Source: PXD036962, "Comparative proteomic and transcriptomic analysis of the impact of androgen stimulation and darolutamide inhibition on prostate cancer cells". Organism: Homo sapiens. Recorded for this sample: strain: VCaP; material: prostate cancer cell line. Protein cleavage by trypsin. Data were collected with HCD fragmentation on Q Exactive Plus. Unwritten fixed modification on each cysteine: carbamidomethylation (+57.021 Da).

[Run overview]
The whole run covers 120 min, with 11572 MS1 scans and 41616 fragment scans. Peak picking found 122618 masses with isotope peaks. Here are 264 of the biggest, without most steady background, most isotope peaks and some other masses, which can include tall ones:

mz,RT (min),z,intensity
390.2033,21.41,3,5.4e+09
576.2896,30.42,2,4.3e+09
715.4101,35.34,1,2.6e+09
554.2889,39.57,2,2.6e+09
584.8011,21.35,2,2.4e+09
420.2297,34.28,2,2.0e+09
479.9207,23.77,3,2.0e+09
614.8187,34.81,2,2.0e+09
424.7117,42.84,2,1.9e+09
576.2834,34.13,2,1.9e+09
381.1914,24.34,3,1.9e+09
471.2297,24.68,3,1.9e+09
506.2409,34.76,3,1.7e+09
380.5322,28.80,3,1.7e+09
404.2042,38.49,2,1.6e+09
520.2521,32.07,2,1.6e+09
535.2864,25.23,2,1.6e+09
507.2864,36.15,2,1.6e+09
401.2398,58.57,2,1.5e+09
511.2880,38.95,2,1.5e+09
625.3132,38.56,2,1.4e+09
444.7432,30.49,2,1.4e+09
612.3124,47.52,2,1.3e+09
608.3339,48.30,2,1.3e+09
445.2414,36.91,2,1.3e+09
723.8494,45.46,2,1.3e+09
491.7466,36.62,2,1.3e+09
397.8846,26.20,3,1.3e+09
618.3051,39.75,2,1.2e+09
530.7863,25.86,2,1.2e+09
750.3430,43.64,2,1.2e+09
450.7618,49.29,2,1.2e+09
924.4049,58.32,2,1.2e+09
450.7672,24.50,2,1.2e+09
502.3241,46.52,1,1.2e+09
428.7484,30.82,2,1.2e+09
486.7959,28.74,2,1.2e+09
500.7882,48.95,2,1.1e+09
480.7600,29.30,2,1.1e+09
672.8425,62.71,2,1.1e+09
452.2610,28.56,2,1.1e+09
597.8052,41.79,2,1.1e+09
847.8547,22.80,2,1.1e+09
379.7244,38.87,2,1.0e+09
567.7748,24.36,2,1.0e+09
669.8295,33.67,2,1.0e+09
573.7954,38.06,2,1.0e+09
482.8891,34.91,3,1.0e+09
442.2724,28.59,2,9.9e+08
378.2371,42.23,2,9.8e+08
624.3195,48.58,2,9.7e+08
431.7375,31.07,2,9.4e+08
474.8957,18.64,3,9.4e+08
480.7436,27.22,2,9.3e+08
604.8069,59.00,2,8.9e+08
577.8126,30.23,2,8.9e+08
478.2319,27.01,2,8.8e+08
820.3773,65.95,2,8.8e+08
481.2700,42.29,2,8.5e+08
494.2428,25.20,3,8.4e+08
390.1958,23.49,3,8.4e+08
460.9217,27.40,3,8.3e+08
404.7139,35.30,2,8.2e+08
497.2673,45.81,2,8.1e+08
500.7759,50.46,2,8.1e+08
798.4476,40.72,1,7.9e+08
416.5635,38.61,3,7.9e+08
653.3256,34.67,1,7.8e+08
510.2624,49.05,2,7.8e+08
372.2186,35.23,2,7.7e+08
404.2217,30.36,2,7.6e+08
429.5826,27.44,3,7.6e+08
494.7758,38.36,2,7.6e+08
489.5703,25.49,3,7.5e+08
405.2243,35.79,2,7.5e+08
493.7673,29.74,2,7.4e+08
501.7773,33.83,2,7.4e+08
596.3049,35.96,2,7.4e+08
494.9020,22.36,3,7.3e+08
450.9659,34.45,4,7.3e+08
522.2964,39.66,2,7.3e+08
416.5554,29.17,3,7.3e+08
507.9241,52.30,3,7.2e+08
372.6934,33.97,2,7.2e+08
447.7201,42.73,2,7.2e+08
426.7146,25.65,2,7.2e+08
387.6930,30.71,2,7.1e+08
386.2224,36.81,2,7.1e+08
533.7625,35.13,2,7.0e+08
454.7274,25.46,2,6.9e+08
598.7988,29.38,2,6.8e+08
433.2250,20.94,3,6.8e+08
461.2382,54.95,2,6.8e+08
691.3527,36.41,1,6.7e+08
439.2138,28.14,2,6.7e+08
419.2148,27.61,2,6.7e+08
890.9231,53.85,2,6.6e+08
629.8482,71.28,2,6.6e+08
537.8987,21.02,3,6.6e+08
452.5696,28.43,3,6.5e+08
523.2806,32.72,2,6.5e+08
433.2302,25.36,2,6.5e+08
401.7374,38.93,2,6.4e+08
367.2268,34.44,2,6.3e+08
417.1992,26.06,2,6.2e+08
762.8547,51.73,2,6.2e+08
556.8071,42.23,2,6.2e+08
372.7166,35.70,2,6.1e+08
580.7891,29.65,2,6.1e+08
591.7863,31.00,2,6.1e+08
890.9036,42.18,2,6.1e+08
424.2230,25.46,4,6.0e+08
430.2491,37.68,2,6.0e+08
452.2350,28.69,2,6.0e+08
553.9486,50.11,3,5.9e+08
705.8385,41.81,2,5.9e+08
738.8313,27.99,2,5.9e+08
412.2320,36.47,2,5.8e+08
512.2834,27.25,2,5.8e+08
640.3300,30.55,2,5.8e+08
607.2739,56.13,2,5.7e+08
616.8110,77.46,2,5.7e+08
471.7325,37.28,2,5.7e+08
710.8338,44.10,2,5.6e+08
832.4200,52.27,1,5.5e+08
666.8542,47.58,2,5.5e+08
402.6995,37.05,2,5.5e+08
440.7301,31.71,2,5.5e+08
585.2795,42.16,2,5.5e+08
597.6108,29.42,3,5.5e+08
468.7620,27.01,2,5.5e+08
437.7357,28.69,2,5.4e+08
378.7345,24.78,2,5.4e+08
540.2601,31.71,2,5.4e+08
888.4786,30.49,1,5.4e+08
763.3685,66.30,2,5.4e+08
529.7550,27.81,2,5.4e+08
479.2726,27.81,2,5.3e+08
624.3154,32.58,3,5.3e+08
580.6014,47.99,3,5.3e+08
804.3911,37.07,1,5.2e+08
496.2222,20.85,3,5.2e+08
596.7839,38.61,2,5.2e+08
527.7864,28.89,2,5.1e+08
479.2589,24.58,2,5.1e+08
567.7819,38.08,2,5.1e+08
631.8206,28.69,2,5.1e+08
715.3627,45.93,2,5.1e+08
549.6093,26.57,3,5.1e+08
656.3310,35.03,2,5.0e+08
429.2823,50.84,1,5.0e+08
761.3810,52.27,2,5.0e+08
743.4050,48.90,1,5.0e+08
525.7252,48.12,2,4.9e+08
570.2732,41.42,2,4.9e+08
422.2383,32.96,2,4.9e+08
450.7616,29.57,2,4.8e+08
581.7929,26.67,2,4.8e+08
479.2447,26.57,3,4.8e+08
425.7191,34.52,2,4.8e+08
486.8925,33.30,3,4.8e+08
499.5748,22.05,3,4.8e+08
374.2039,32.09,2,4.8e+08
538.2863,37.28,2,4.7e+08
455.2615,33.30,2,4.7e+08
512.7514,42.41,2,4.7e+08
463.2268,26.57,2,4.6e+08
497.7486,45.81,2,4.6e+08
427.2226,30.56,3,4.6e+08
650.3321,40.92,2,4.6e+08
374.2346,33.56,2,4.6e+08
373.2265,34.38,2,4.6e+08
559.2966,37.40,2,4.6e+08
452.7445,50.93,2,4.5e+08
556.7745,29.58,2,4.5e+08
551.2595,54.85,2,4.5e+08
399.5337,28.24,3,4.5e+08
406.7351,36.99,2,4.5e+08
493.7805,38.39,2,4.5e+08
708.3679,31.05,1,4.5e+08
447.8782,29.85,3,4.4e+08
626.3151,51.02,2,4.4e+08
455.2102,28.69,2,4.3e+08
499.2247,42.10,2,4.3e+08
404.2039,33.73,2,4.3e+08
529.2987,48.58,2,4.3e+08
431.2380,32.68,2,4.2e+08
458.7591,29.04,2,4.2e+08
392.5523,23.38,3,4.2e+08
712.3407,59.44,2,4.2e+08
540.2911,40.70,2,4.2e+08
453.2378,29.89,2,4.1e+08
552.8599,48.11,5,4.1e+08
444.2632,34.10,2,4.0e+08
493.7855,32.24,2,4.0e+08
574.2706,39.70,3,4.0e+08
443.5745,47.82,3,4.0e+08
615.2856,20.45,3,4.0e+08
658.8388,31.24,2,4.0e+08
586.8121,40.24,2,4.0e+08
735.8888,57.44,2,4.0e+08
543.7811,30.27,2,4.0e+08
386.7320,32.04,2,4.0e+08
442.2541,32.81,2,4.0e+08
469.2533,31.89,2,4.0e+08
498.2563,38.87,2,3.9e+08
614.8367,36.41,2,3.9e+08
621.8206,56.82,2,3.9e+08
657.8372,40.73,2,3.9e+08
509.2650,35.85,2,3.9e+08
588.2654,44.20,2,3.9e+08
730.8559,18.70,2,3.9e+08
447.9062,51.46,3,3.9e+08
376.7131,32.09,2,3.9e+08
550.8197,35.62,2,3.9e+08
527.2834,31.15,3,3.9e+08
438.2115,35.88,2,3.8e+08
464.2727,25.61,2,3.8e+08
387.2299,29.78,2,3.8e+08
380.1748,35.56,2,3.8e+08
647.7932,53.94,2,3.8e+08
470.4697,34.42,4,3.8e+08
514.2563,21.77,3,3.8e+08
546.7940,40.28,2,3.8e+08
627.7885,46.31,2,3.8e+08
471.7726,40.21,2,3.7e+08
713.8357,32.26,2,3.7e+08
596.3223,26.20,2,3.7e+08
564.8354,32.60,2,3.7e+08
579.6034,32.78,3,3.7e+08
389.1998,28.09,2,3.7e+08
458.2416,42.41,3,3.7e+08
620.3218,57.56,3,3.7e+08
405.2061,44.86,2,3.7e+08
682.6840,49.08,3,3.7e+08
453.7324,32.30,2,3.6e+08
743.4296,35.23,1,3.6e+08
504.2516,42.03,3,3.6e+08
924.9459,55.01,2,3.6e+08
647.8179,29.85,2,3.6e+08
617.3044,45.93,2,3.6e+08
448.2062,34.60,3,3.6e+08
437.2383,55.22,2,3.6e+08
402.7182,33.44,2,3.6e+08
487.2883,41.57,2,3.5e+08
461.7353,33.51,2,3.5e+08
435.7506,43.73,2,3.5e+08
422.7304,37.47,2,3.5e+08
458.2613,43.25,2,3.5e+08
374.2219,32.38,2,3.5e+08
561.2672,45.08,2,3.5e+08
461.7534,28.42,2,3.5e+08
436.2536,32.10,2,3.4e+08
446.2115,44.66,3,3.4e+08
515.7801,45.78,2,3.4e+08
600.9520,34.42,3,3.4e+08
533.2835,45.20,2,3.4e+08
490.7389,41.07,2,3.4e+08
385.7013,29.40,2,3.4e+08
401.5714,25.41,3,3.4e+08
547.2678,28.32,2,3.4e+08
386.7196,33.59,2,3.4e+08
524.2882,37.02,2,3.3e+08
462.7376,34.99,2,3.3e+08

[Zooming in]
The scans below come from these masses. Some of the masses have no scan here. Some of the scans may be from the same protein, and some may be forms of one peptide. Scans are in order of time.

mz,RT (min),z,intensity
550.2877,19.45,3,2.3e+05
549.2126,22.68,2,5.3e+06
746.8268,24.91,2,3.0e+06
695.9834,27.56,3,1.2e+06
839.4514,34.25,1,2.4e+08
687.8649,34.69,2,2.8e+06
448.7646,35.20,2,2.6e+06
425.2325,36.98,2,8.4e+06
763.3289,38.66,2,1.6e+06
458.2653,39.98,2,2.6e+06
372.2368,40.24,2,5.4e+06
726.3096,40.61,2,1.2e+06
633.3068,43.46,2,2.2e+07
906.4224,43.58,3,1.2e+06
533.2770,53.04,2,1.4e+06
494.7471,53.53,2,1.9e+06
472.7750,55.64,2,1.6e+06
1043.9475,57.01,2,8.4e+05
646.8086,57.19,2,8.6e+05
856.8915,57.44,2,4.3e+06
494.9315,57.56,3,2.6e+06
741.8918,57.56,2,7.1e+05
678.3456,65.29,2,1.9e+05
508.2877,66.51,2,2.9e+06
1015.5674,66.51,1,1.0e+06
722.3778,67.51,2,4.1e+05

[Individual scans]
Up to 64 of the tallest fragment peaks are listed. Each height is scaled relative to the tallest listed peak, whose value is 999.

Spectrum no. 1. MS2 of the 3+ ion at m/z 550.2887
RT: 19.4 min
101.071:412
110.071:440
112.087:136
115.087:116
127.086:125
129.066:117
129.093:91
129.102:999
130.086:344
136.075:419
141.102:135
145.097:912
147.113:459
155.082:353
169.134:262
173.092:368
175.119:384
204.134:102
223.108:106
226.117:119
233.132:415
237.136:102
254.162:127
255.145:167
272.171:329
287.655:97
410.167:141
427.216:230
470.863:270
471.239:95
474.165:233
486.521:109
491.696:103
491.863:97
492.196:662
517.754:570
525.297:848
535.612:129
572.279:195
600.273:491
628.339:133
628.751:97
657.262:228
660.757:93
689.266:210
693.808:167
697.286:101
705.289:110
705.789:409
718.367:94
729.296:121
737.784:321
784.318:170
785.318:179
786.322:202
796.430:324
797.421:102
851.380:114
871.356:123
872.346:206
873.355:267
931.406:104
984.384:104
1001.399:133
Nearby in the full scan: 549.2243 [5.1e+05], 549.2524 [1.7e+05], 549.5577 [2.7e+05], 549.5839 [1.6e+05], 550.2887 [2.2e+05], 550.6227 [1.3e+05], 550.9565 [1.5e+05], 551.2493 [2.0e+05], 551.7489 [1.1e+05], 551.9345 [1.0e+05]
Fragment annotation: 175.119 y1 +R | 272.171 y2 +P | 628.339 y6 | 796.430 y8 +PA | 525.297 y10^2 +PR | 718.367 y13^2 +QEE | 600.273 b5 | 427.216 b7^2 +PR | 254.162 y2-18 | 255.145 y2-17 | 572.279 a5 | 101.071 imm(Q) | 112.087 imm(R-17)
Best hit: GRQEEPRPAPTGTPR (99%)

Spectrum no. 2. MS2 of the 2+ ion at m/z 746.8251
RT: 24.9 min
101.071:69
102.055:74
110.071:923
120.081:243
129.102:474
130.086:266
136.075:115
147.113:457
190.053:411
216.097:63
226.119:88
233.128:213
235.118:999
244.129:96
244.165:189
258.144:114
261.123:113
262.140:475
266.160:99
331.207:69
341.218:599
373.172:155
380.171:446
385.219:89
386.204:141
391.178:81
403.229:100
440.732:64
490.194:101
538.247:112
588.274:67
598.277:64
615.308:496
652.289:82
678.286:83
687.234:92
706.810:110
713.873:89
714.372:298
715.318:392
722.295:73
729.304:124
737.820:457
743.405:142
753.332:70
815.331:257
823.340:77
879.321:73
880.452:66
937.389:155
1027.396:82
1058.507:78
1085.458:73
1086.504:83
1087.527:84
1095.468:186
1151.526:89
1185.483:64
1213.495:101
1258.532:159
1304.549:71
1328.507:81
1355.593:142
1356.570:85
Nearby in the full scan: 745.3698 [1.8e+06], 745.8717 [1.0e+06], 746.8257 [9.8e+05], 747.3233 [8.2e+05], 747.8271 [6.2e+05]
Fragment annotation: 147.113 y1 +K | 262.140 y2 +D | 391.178 y3 +E | 538.247 y4 +F | 652.289 y5 +N | 753.332 y6 +T | 1095.468 y9 +NNN | 1258.532 y10 +Y | 1355.593 y11 +P | 678.286 y11^2 | 235.118 b2 +HP | 129.102 y1-18 | 130.086 y1-17 | 244.129 y2-18 | 373.172 y3-18 | 380.171 b3-18 | 722.295 b6-18 | 823.340 b7-18 | 937.389 b8-18 | 1085.458 b9-17 | 1213.495 b10-18 | 1328.507 b11-18 | 737.820 prec-18^2 | 216.097 int. NT | 233.128 int. PY-28 | 261.123 int. PY | 102.055 imm(E) | 110.071 imm(H) | 120.081 imm(F) | 136.075 imm(Y)
Best hit: HPYNNNTNFEDK (99%)

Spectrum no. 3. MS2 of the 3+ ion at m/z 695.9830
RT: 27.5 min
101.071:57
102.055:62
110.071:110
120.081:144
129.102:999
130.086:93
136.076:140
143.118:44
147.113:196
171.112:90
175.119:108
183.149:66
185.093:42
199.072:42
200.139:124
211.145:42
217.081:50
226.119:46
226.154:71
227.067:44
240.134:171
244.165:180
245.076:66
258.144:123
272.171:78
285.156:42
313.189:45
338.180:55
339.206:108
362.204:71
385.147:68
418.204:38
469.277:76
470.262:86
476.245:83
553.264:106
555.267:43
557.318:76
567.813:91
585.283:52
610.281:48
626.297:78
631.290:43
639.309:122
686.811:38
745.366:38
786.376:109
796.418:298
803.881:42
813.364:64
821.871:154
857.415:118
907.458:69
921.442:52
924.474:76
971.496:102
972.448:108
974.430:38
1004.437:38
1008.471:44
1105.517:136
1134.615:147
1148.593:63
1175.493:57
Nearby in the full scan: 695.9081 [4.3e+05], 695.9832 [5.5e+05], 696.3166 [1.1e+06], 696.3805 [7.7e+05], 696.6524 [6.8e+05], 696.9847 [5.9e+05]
Fragment annotation: 147.113 y1 +K | 362.204 y3 +SQ | 476.245 y4 +N | 639.309 y5 +Y | 786.376 y6 +F | 857.415 y7 +A | 972.448 y8 +D | 821.871 y14^2 | 921.442 y16^2 +AK | 245.076 b2 +ED | 129.102 y1-18 | 130.086 y1-17 | 258.144 y2-17 | 813.364 y14-17^2 | 227.067 b2-18 | 610.281 b6-18 | 102.055 a1 | 217.081 a2 | 313.189 int. KPS | 101.071 imm(Q) | 120.081 imm(F) | 136.076 imm(Y)
Best hit: EDAKPSKDNEDAFYNSQK (99%)

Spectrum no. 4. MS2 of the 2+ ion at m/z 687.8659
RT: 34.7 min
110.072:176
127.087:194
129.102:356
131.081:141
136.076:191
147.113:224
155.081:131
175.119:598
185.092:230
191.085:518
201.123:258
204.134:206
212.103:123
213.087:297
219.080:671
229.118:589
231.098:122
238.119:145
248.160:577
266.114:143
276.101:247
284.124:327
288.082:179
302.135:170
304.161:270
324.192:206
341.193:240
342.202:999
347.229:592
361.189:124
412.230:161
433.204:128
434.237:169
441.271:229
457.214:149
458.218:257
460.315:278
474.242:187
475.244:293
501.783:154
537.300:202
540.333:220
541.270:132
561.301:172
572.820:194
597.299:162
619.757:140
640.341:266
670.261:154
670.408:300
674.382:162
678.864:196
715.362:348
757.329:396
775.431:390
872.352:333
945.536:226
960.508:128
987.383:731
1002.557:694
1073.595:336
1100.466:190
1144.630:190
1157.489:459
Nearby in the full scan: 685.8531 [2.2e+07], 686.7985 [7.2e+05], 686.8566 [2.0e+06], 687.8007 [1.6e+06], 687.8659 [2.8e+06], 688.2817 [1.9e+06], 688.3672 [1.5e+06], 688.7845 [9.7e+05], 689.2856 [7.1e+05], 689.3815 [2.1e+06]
Fragment annotation: 175.119 y1 +R | 304.161 y2 +E | 433.204 y3 +E | 561.301 y4 +K | 674.382 y5 +L | 775.431 y6 +T | 945.536 y8 +GL | 1002.557 y9 +G | 501.783 y9^2 | 1073.595 y10 +A | 537.300 y10^2 | 1144.630 y11 +A | 572.820 y11^2 | 231.098 b2 +ET | 302.135 b3 +A | 213.087 b2-18 | 284.124 b3-18 | 678.864 prec-18^2
Best hit: ETAAGGLTLKEER (99%)

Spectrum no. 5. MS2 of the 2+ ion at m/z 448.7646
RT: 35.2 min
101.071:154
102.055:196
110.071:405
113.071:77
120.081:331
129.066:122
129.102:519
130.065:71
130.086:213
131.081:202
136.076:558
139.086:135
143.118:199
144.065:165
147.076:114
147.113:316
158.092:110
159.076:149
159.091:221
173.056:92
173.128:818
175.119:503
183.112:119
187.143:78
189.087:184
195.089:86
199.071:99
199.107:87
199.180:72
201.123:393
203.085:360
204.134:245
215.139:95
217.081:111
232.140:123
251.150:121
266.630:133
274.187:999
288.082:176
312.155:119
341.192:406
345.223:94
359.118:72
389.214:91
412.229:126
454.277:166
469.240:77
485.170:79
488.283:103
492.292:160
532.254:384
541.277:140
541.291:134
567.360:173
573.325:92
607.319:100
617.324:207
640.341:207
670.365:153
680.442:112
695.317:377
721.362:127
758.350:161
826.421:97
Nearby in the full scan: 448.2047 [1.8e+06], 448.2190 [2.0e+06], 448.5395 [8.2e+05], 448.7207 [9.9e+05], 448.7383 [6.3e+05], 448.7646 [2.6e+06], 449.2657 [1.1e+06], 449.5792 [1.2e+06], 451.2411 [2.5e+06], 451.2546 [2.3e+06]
Fragment annotation: 147.113 y1 +K | 204.134 y2 +G | 341.192 y3 +H | 454.277 y4 +L | 567.360 y5 +I | 680.442 y6 +L | 217.081 b2 +DT | 129.102 y1-18 | 130.086 y1-17 | 199.071 b2-18 | 312.155 b3-18 | 189.087 a2 | 110.071 imm(H)
Best hit: DTLILHGK (99%)

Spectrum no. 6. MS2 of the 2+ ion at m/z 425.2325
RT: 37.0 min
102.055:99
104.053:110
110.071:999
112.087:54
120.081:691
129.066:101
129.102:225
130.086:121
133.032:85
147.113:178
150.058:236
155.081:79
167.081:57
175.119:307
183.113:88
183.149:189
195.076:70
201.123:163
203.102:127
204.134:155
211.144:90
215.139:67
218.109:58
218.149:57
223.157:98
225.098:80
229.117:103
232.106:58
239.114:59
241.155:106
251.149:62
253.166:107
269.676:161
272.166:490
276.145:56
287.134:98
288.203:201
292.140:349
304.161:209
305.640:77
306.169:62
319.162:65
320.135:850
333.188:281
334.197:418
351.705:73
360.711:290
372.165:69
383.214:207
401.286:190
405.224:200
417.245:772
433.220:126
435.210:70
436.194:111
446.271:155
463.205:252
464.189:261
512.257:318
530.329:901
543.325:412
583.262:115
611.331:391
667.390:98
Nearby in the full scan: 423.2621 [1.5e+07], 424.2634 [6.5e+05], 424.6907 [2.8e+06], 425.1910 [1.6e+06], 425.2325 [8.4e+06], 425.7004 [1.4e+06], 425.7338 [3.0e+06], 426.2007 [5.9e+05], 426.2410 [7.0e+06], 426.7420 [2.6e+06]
Fragment annotation: 304.161 y2 +RE | 417.245 y3 +L | 530.329 y4 +I | 667.390 y5 +H | 334.197 y5^2 | 320.135 b3 +[-17.0265]-QAH | 433.220 b4 +I | 351.705 b6^2 +LR | 287.134 y2-17 | 360.711 y6-18^2 | 155.081 a2 | 292.140 a3 | 405.224 a4 | 102.055 imm(E) | 110.071 imm(H) | 112.087 imm(R-17)
Best hit: [-17.0265]-QAHILRE (99%)

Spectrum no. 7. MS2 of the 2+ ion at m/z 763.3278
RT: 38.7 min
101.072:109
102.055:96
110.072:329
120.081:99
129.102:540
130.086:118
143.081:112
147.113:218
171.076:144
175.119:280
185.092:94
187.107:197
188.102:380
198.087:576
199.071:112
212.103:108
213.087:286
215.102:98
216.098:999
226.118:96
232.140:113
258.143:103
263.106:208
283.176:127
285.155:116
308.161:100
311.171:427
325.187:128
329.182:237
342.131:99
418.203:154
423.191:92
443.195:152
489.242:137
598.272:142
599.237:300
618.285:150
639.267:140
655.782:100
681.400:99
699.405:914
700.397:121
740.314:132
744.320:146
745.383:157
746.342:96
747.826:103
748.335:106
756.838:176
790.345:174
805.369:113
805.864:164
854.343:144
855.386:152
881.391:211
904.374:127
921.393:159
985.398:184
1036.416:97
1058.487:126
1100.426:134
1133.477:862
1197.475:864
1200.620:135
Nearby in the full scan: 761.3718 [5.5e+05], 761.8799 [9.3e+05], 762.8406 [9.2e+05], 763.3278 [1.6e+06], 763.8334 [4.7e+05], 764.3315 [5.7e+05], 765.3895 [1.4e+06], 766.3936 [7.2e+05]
Fragment annotation: 147.113 y1 +K | 423.191 y3 +M[+15.9949]E | 639.267 y5 +SE | 740.314 y6 +T | 985.398 y8 +MN | 1100.426 y9 +D | 1197.475 y10 +P | 599.237 y10^2 | 655.782 y11^2 +L | 216.098 b2 +NT | 329.182 b3 +L | 129.102 y1-18 | 130.086 y1-17 | 258.143 y2-18 | 921.393 y8-64 | 1133.477 y10-64 | 198.087 b2-18 | 199.071 b2-17 | 311.171 b3-18 | 188.102 a2 | 102.055 imm(E)
Best hit: NTLPDMNTSEM[+15.9949]EK (99%)

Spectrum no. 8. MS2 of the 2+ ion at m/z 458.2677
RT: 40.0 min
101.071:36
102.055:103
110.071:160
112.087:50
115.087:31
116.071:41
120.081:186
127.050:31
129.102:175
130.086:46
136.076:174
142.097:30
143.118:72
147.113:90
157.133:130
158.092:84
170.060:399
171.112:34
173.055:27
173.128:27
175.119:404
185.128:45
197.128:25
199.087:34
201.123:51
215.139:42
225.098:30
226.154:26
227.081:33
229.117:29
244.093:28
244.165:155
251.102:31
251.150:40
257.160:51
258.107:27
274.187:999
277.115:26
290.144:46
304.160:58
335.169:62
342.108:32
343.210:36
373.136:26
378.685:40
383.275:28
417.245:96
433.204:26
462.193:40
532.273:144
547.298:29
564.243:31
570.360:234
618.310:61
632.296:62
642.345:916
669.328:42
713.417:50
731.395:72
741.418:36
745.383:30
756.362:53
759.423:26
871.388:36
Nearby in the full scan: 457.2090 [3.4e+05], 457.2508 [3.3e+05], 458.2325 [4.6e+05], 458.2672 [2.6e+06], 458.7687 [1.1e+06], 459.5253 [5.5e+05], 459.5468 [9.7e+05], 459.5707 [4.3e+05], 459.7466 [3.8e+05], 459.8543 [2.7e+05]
Fragment annotation: none made
Best hit: unidentified

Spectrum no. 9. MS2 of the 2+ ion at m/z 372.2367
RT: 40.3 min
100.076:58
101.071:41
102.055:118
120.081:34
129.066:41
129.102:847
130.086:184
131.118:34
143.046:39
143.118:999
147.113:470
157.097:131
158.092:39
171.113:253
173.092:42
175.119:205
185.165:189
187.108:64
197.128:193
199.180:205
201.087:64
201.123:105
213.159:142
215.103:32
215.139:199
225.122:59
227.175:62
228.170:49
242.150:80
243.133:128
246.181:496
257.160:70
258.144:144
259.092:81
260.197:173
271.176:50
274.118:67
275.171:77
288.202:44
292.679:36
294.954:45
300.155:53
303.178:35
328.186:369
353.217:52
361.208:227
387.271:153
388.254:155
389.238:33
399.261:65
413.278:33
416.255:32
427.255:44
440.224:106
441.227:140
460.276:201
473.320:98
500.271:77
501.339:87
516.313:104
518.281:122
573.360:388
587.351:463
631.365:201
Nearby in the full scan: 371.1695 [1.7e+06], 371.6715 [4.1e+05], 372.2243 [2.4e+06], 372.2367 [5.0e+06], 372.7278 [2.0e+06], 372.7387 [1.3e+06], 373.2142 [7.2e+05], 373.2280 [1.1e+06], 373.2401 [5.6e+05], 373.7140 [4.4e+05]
Fragment annotation: 147.113 y1 +K | 246.181 y2 +V | 361.208 y3 +D | 460.276 y4 +V | 573.360 y5 +I | 171.113 b2 +AV | 129.102 y1-18 | 130.086 y1-17 | 228.170 y2-18 | 143.118 a2 | 328.186 int. IVD | 427.255 int. VIVD
Best hit: AVIVDVK (98%)

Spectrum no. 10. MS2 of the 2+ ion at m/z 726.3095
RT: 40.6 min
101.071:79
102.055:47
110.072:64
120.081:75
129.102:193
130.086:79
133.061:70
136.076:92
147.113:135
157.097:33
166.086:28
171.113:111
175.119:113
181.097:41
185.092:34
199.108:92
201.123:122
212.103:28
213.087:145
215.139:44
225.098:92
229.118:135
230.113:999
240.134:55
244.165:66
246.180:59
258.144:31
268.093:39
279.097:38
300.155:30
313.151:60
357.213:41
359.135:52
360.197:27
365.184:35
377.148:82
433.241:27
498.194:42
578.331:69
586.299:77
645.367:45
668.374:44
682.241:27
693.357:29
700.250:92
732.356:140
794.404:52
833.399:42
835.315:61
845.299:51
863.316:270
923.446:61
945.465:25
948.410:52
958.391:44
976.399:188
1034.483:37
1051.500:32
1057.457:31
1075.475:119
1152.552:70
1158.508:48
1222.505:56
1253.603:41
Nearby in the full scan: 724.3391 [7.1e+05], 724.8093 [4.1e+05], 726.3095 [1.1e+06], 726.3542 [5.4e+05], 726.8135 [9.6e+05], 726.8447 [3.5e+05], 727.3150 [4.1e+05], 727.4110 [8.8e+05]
Fragment annotation: 133.061 y1 +N | 230.113 y2 +P | 377.148 y3 +M[+15.9949] | 225.098 b2 +SH | 498.194 b5 +GSE | 700.250 b7 +SD | 863.316 b8 +Y | 976.399 b9 +I | 1075.475 b10 +V | 1222.505 b11 +M[+15.9949] | 212.103 y2-18 | 213.087 y2-17 | 313.151 y3-64 | 359.135 y3-18 | 682.241 b7-18 | 845.299 b8-18 | 958.391 b9-18 | 1057.457 b10-18 | 1158.508 b11-64 | 835.315 a8 | 948.410 a9 | 279.097 int. DY | 360.197 int. IVM[+15.9949] | 102.055 imm(E) | 110.072 imm(H) | 136.076 imm(Y)
Best hit: SHGSESDYIVM[+15.9949]PN (99%)

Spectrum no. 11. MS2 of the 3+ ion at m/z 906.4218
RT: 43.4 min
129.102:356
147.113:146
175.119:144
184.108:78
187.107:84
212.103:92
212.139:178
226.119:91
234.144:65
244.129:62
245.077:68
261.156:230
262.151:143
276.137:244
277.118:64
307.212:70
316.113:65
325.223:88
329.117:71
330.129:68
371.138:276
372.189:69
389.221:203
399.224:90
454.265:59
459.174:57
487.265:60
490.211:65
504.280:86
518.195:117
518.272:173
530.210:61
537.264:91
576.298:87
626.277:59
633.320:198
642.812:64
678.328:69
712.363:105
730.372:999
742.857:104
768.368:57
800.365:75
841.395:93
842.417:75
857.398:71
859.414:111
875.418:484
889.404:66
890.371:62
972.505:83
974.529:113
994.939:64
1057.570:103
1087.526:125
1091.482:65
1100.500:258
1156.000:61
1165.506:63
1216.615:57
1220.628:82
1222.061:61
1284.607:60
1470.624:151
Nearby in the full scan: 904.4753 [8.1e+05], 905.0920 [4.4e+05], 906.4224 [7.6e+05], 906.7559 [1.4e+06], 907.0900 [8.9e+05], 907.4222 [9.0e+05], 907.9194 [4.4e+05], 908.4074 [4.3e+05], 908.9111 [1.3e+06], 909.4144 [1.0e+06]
Fragment annotation: 147.113 y1 +K | 234.144 y2 +S | 576.298 y6 | 633.320 y7 +G | 730.372 y8 +P | 859.414 y9 +E | 972.505 y10 +L | 1087.526 y11 +D | 1100.500 y21^2 | 276.137 b2 +M[+15.9949]K | 389.221 b3 +L | 129.102 y1-18 | 712.363 y8-18 | 1091.482 y21-18^2 | 212.139 b2-64 | 325.223 b3-64 | 454.265 b4-64 | 626.277 int. PNLGED
Best hit: M[+15.9949]KLEPNLGEDDEDKDLEPGPSGTSK (99%)
Probably mixed in: DVDEAYM[+15.9949]NKVELESR, 2+, precursor 907.42. Ions: 175.119 y1 | 262.151 y2 | 330.129 b3 | 459.174 b4 | 504.280 y4 | 530.210 b5 | 974.529 y8

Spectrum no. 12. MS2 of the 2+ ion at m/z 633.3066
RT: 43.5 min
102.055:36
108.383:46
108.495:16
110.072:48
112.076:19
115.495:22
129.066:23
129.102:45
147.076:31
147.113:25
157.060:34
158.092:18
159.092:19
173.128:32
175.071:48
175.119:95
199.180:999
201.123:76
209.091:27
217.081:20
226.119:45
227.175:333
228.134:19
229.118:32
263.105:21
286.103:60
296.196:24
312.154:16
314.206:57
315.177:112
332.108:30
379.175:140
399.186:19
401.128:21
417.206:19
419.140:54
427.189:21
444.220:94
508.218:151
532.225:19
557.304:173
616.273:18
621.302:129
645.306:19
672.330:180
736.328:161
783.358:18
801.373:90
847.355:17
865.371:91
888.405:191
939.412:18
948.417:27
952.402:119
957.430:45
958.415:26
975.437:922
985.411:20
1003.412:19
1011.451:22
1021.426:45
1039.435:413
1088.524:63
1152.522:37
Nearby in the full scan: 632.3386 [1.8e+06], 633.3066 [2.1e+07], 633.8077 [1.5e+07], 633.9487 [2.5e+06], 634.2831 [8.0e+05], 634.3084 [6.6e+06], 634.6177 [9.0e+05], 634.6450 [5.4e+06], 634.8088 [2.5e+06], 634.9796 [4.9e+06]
Fragment annotation: 175.119 y1 +R | 379.175 y3 +GM[+15.9949] | 508.218 y4 +E | 621.302 y5 +I | 736.328 y6 +D | 865.371 y7 +E | 952.402 y8 +S | 1039.435 y9 +S | 1152.522 y10 +L | 227.175 b2 +LL | 314.206 b3 +S | 645.306 b6 +SED | 158.092 y1-17 | 315.177 y3-64 | 444.220 y4-64 | 557.304 y5-64 | 672.330 y6-64 | 801.373 y7-64 | 847.355 y7-18 | 888.405 y8-64 | 975.437 y9-64 | 1021.426 y9-18 | 1088.524 y10-64 | 296.196 b3-18 | 199.180 a2 | 147.076 int. SS-28 | 157.060 int. SS-18 | 173.128 int. LS-28 | 175.071 int. SS | 201.123 int. LS | 217.081 int. SE | 229.118 int. DI | 332.108 int. SED | 419.140 int. SSED | 102.055 imm(E)
Best hit: LLSSEDIEGM[+15.9949]R (99%)

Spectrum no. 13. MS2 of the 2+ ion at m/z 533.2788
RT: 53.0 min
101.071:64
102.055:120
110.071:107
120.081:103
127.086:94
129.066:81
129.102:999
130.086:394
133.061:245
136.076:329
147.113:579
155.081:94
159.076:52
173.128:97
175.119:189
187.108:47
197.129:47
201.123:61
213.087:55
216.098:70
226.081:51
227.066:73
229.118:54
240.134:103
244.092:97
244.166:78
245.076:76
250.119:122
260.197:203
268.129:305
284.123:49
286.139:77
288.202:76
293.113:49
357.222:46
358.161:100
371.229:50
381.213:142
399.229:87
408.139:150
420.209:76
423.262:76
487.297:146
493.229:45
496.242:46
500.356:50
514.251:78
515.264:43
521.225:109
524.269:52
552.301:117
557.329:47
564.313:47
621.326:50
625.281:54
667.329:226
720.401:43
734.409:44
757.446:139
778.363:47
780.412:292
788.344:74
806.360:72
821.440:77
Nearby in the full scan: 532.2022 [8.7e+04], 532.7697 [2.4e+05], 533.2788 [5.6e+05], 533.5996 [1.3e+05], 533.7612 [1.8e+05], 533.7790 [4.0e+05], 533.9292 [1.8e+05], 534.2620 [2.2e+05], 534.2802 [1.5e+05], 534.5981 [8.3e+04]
Fragment annotation: 147.113 y1 +K | 260.197 y2 +I | 423.262 y3 +Y | 552.301 y4 +E | 667.329 y5 +D | 780.412 y6 +L | 286.139 b2 +[+27.9949]-EK | 399.229 b3 +L | 514.251 b4 +D | 806.360 b6 +EY | 129.102 y1-18 | 130.086 y1-17 | 268.129 b2-18 | 381.213 b3-18 | 496.242 b4-18 | 625.281 b5-18 | 788.344 b6-18 | 371.229 a3 | 778.363 a6 | 524.269 prec-18^2 | 201.123 int. LD-28 | 227.066 int. DE-18 | 229.118 int. LD | 245.076 int. DE | 293.113 int. EY | 358.161 int. LDE | 408.139 int. DEY | 521.225 int. LDEY | 102.055 imm(E) | 136.076 imm(Y)
Best hit: [+27.9949]-EKLDEYIK (85%)

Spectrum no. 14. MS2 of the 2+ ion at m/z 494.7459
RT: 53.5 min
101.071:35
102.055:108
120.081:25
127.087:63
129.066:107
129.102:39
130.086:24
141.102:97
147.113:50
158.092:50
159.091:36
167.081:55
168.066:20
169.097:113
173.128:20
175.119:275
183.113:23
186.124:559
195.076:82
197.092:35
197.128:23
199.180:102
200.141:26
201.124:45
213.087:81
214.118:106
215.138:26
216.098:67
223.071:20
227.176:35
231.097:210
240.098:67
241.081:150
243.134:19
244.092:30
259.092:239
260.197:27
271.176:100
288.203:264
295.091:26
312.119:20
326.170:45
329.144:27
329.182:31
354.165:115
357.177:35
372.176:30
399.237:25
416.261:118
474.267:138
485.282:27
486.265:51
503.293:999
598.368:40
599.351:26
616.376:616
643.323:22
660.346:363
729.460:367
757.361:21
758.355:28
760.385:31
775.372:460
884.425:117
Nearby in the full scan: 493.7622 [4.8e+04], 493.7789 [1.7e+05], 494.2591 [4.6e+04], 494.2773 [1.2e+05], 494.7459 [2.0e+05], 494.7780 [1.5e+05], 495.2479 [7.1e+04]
Fragment annotation: 175.119 y1 +R | 288.203 y2 +I | 474.267 y4 +GE | 660.346 y5 +W | 775.372 y6 +D | 214.118 b2 +NV | 329.144 b3 +D | 158.092 y1-17 | 271.176 y2-17 | 399.237 y3-18 | 643.323 y5-17 | 757.361 y6-18 | 197.092 b2-17 | 312.119 b3-17 | 186.124 a2 | 102.055 imm(E) | 159.091 imm(W)
Best hit: NVDWGEIR (99%)
Probably mixed in: EEILSGALR, 2+, precursor 494.28. Ions: 259.092 b2 | 372.176 b3 | 416.261 y4 | 503.293 y5 | 616.376 y6 | 729.460 y7

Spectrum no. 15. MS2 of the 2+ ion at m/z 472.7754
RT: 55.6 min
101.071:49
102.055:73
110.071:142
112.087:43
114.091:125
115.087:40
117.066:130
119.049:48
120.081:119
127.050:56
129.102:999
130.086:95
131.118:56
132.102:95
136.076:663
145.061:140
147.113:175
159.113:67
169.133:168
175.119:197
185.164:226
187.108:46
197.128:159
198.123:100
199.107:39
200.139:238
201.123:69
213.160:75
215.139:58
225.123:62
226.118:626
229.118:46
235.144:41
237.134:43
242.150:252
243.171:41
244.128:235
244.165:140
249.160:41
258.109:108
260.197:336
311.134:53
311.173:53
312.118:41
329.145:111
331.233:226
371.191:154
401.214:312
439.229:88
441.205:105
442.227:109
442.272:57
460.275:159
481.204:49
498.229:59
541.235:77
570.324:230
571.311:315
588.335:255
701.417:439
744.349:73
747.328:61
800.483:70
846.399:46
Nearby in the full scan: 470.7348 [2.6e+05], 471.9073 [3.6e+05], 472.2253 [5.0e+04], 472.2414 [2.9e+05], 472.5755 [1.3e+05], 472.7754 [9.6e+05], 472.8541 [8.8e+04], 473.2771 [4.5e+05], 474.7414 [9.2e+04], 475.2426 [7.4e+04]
Fragment annotation: 132.102 y1 +L | 260.197 y2 +K | 331.233 y3 +A | 460.275 y4 +E | 588.335 y5 +Q | 701.417 y6 +L | 800.483 y7 +V | 145.061 b2 +GS | 244.128 b3 +V | 114.091 y1-18 | 243.171 y2-17 | 570.324 y5-18 | 571.311 y5-17 | 127.050 b2-18 | 226.118 b3-18 | 117.066 a2 | 311.134 int. QEA-18 | 329.145 int. QEA | 371.191 int. LQE | 442.227 int. LQEA | 101.071 imm(Q) | 102.055 imm(E)
Best hit: GSVLQEAKL (99%)

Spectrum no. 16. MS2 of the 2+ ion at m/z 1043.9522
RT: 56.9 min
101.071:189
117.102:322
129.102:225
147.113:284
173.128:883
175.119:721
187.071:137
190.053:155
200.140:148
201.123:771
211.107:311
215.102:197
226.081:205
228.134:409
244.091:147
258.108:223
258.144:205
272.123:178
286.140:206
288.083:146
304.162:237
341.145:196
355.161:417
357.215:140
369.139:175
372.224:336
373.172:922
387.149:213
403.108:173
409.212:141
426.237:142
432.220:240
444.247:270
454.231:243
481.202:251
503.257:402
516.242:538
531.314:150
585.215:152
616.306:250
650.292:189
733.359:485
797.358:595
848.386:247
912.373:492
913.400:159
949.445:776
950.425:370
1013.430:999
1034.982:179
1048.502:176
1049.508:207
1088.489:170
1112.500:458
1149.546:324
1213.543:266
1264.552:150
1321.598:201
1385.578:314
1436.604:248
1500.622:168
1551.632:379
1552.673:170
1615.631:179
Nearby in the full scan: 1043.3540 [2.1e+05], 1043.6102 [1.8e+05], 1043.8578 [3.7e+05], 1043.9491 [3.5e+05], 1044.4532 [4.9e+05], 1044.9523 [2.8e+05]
Fragment annotation: 175.119 y1 +R | 304.162 y2 +E | 432.220 y3 +Q | 503.257 y4 +A | 650.292 y5 +M[+15.9949] | 797.358 y6 +F | 912.373 y7 +D | 1013.430 y8 +T | 1112.500 y9 +V | 1213.543 y10 +T | 1385.578 y12 +GD | 1500.622 y13 +D | 1615.631 y14 +D | 201.123 b2 +SL | 258.144 b3 +G | 373.172 b4 +D | 733.359 y6-64 | 848.386 y7-64 | 1048.502 y9-64 | 1149.546 y10-64 | 1321.598 y12-64 | 355.161 b4-18 | 454.231 b5-18 | 173.128 a2 | 215.102 int. DV | 258.108 int. QE | 272.123 int. GDV | 286.140 int. LGD | 288.083 int. DDG | 387.149 int. GDVD | 403.108 int. DDGD | 101.071 imm(Q) | 1049.508 y9-64 iso1
Best hit: SLGDVDDGDTVTDFM[+15.9949]AQER (99%)

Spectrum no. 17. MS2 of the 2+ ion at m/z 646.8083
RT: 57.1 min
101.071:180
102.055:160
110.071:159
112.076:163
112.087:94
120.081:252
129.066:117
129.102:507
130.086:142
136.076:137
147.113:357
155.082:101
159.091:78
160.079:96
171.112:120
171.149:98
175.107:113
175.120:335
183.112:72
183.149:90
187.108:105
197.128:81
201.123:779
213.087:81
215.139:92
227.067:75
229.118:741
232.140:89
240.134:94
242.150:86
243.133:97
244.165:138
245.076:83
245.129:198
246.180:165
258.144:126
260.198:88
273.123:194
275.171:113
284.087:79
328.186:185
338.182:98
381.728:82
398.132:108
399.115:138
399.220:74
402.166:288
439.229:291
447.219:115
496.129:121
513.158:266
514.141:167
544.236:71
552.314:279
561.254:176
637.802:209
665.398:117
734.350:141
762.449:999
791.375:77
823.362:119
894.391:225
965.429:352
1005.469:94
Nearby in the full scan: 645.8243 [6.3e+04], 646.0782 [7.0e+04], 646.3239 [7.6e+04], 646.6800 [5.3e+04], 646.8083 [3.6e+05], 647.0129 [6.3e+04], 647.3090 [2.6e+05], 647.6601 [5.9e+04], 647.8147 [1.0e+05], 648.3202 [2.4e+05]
Fragment annotation: 147.113 y1 +K | 275.171 y2 +Q | 447.219 y4 +GD | 823.362 y7 +FDN | 894.391 y8 +A | 965.429 y9 +A | 229.118 b2 +DL | 328.186 b3 +V | 399.220 b4 +A | 129.102 y1-18 | 130.086 y1-17 | 258.144 y2-17 | 544.236 y5-17 | 201.123 a2 | 637.802 prec-18^2 | 242.150 int. VAA | 101.071 imm(Q) | 120.081 imm(F)
Best hit: DLVAAFDNGDQK (99%)

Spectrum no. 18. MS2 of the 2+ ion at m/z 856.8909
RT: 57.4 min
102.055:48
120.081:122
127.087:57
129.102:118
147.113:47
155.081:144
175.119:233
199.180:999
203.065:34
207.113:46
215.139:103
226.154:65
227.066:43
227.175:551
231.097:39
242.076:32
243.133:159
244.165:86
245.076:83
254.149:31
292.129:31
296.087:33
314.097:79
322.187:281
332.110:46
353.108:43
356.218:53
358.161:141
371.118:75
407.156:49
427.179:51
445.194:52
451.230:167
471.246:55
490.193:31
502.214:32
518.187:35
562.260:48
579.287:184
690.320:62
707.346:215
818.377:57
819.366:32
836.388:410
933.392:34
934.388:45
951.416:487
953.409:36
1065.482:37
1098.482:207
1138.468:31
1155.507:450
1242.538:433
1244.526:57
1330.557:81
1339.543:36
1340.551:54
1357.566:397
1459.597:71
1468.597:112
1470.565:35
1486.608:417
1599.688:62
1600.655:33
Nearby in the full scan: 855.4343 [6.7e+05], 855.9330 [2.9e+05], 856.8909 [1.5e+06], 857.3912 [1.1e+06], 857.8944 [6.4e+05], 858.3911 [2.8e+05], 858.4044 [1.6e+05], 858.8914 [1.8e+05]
Fragment annotation: 175.119 y1 +R | 322.187 y2 +F | 451.230 y3 +E | 579.287 y4 +Q | 707.346 y5 +Q | 836.388 y6 +E | 951.416 y7 +D | 1098.482 y8 +F | 1155.507 y9 +G | 1242.538 y10 +S | 1357.566 y11 +D | 1486.608 y12 +E | 1599.688 y13 +L | 227.175 b2 +IL | 356.218 b3 +E | 471.246 b4 +D | 562.260 y4-17 | 690.320 y5-17 | 818.377 y6-18 | 819.366 y6-17 | 934.388 y7-17 | 1339.543 y11-18 | 1468.597 y12-18 | 199.180 a2 | 203.065 int. DS | 215.139 int. LE-28 | 227.066 int. ED-18 | 243.133 int. LE | 245.076 int. ED | 292.129 int. SGF | 314.097 int. EDS-18 | 332.110 int. EDS | 358.161 int. LED | 407.156 int. DSGF | 445.194 int. LEDS | 102.055 imm(E) | 120.081 imm(F) | 1340.551 y11-18 iso1
Best hit: ILEDSGFDEQQEFR (99%)

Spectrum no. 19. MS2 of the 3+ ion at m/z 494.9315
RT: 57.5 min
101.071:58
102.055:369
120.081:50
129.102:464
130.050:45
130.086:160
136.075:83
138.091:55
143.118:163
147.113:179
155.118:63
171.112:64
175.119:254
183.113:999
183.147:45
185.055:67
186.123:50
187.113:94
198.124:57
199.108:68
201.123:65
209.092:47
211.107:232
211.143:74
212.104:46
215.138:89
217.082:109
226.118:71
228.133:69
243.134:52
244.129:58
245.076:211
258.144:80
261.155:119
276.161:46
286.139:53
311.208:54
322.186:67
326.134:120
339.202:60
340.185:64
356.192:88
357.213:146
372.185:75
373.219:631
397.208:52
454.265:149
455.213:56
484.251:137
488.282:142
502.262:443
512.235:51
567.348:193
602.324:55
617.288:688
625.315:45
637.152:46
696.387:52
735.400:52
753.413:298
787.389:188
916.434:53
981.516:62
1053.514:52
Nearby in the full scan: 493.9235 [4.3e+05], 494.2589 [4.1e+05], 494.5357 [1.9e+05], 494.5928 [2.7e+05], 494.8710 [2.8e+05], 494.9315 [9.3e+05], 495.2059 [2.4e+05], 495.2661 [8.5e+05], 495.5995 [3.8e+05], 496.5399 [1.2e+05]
Fragment annotation: 175.119 y1 +R | 373.219 y3 +PT | 187.113 y3^2 | 502.262 y4 +E | 617.288 y5 +D | 787.389 y7 +GL | 916.434 y8 +E | 357.213 b3 +KLD | 454.265 b4 +P | 567.348 b5 +L | 696.387 b6 +E | 753.413 b7 +G | 981.516 b9 +LD | 356.192 y3-17 | 484.251 y4-18 | 339.202 b3-18 | 340.185 b3-17 | 735.400 b7-18 | 143.118 int. GL-28 | 171.112 int. GL | 183.147 int. PL-28 | 199.108 int. PT | 211.143 int. PL | 215.138 int. LE-28 | 217.082 int. DE-28 | 243.134 int. LE | 245.076 int. DE | 286.139 int. GLD | 397.208 int. PLEG | 455.213 int. DPLE | 625.315 int. PLEGLD | 102.055 imm(E)
Best hit: KLDPLEGLDEPTR (98%)

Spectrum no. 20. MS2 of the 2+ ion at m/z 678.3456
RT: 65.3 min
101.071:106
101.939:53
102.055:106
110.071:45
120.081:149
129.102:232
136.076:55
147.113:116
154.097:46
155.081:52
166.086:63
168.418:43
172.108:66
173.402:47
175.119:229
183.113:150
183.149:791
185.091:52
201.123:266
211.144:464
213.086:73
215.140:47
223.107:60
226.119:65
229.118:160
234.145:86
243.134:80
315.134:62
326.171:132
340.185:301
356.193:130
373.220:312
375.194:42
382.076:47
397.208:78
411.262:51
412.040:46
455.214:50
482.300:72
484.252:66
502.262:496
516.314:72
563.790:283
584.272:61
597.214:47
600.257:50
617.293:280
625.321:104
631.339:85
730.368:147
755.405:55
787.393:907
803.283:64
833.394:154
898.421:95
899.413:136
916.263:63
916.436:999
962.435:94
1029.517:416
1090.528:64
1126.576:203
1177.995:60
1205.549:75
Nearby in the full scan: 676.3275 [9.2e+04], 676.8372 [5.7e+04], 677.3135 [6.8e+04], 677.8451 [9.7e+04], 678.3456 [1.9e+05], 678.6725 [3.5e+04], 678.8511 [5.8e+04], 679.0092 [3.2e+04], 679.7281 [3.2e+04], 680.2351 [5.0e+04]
Fragment annotation: 175.119 y1 +R | 373.220 y3 +PT | 502.262 y4 +E | 617.293 y5 +D | 730.368 y6 +L | 787.393 y7 +G | 916.436 y8 +E | 1029.517 y9 +L | 1126.576 y10 +P | 563.790 y10^2 | 229.118 b2 +LD | 326.171 b3 +P | 625.321 b6 +LEG | 356.193 y3-17 | 484.252 y4-18 | 600.257 y5-17 | 898.421 y8-18 | 899.413 y8-17 | 201.123 a2 | 183.149 int. PL-28 | 185.091 int. DP-28 | 211.144 int. PL | 213.086 int. DP | 215.140 int. LE-28 | 243.134 int. LE | 340.185 int. PLE | 397.208 int. PLEG | 455.214 int. DPLE | 102.055 imm(E)
Best hit: LDPLEGLDEPTR as its M+1 isotope (99%)

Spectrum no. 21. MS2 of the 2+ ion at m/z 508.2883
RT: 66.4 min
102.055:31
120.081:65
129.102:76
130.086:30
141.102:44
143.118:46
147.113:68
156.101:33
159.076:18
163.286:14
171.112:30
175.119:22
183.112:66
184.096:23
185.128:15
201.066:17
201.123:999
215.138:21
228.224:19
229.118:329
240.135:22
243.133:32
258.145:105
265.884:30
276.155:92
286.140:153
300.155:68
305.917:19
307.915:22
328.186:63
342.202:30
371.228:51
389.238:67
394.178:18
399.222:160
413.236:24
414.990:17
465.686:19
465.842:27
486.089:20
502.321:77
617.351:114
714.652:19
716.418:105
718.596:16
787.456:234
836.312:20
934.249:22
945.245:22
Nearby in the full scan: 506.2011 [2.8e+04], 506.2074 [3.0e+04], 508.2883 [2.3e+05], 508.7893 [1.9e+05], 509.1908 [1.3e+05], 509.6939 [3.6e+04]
Fragment annotation: 147.113 y1 +K | 276.155 y2 +E | 389.238 y3 +I | 502.321 y4 +L | 617.351 y5 +D | 716.418 y6 +V | 787.456 y7 +A | 229.118 b2 +DL | 300.155 b3 +A | 399.222 b4 +V | 129.102 y1-18 | 130.086 y1-17 | 258.145 y2-18 | 371.228 y3-18 | 201.123 a2 | 143.118 int. AV-28 | 171.112 int. AV | 185.128 int. LA | 215.138 int. IE-28 | 243.133 int. IE | 286.140 int. AVD | 328.186 int. VDL | 342.202 int. DLI | 102.055 imm(E)
Best hit: DLAVDLIEK (99%)

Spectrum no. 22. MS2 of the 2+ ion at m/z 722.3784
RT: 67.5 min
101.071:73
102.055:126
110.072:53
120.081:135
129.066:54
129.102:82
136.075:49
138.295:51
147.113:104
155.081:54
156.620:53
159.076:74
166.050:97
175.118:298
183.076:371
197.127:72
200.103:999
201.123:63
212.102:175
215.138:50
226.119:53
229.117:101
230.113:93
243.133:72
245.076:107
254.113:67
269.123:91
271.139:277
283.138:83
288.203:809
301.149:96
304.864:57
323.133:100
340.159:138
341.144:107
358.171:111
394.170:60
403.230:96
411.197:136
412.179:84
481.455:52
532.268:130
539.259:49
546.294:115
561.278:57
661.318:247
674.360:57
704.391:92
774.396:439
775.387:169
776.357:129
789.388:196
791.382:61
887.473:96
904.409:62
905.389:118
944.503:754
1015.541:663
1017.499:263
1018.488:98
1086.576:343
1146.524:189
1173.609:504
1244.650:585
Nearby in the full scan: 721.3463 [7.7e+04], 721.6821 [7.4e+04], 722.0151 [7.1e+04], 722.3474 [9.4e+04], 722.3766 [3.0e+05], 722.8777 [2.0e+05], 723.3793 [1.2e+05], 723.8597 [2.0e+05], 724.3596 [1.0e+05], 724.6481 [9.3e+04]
Fragment annotation: 175.118 y1 +R | 288.203 y2 +L | 403.230 y3 +D | 532.268 y4 +E | 661.318 y5 +E | 774.396 y6 +L | 887.473 y7 +I | 944.503 y8 +G | 1015.541 y9 +A | 1086.576 y10 +A | 1173.609 y11 +S | 1244.650 y12 +A | 200.103 b2 +AQ | 271.139 b3 +A | 358.171 b4 +S | 183.076 b2-17 | 254.113 b3-17 | 340.159 b4-18 | 341.144 b4-17 | 411.197 b5-18 | 412.179 b5-17 | 539.259 b7-18 | 129.066 int. AG | 159.076 int. AS | 201.123 int. DL-28 | 212.102 int. ASA-18 | 215.138 int. LE-28 | 229.117 int. DL | 230.113 int. ASA | 243.133 int. LE | 245.076 int. ED | 301.149 int. ASAA | 101.071 imm(Q) | 102.055 imm(E)
Best hit: AQASAAGILEEDLR (99%)

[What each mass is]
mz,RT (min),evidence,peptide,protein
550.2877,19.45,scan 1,GRQEEPRPAPTGTPR,ARMC9
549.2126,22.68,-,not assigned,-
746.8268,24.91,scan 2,HPYNNNTNFEDK,ZZEF1
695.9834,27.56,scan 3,EDAKPSKDNEDAFYNSQK,TBC1D4
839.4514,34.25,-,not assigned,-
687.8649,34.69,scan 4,ETAAGGLTLKEER,SYMPK
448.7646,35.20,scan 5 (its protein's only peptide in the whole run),DTLILHGK,NEK4 (rests on one peptide)
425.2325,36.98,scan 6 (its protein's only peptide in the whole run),[-17.0265]-QAHILRE,SLC37A3 (rests on one peptide)
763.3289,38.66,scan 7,NTLPDMNTSEM[+15.9949]EK,TBC1D4
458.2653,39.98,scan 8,not assigned,-
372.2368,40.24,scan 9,AVIVDVK,ZZEF1
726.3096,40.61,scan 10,SHGSESDYIVM[+15.9949]PN,SCARB1 (or a close relative)
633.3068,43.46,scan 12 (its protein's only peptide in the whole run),LLSSEDIEGM[+15.9949]R,METAP1 (rests on one peptide)
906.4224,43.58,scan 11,M[+15.9949]KLEPNLGEDDEDKDLEPGPSGTSK,SYMPK
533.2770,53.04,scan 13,[+27.9949]-EKLDEYIK,GALNT7
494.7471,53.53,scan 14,NVDWGEIR,GALNT7
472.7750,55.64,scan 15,GSVLQEAKL,SCARB1 (or a close relative)
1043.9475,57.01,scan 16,SLGDVDDGDTVTDFM[+15.9949]AQER,GFM2
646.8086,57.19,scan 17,DLVAAFDNGDQK,ARMC9
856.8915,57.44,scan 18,ILEDSGFDEQQEFR,TBC1D4
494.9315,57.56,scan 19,KLDPLEGLDEPTR,ZZEF1
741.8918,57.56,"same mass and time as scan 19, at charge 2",KLDPLEGLDEPTR,ZZEF1
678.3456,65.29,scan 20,LDPLEGLDEPTR as its M+1 isotope,ZZEF1
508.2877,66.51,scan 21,DLAVDLIEK,ZZEF1
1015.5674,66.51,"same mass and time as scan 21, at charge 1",DLAVDLIEK,ZZEF1
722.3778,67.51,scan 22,AQASAAGILEEDLR,CEP250

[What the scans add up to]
- Scans 1 and 17: 2 peptides of LisH domain-containing protein ARMC9 (ARMC9, Q7Z3E5). These scans cover residues 61-72 and 724-738 of its 818 residues.
- Scans 2, 9, 19, 20 and 21: 5 peptides of Zinc finger ZZ-type and EF-hand domain-containing protein 1 (ZZEF1, O43149). These scans cover residues 988-996, 2285-2291, 2452-2464 and 2706-2717 of its 2961 residues.
- Scans 3, 7 and 18: 3 peptides of TBC1 domain family member 4 (TBC1D4, O60343). These scans cover residues 184-201, 300-313 and 1146-1158 of its 1298 residues.
- Scans 4 and 11: 2 peptides of Symplekin (SYMPK, Q92797). These scans cover residues 360-384 and 1230-1242 of its 1274 residues.
- Scans 10 and 15: 2 peptides of Isoform 1 of Scavenger receptor class B member 1 (SCARB1, Q8WTV0-2). These scans cover residues 126-138 and 501-509 of its 509 residues. Each could also come from a close relative.
- Scans 13 and 14: 2 peptides of N-acetylgalactosaminyltransferase 7 (GALNT7, Q86SF2). These scans cover residues 256-263 and 531-538 of its 657 residues.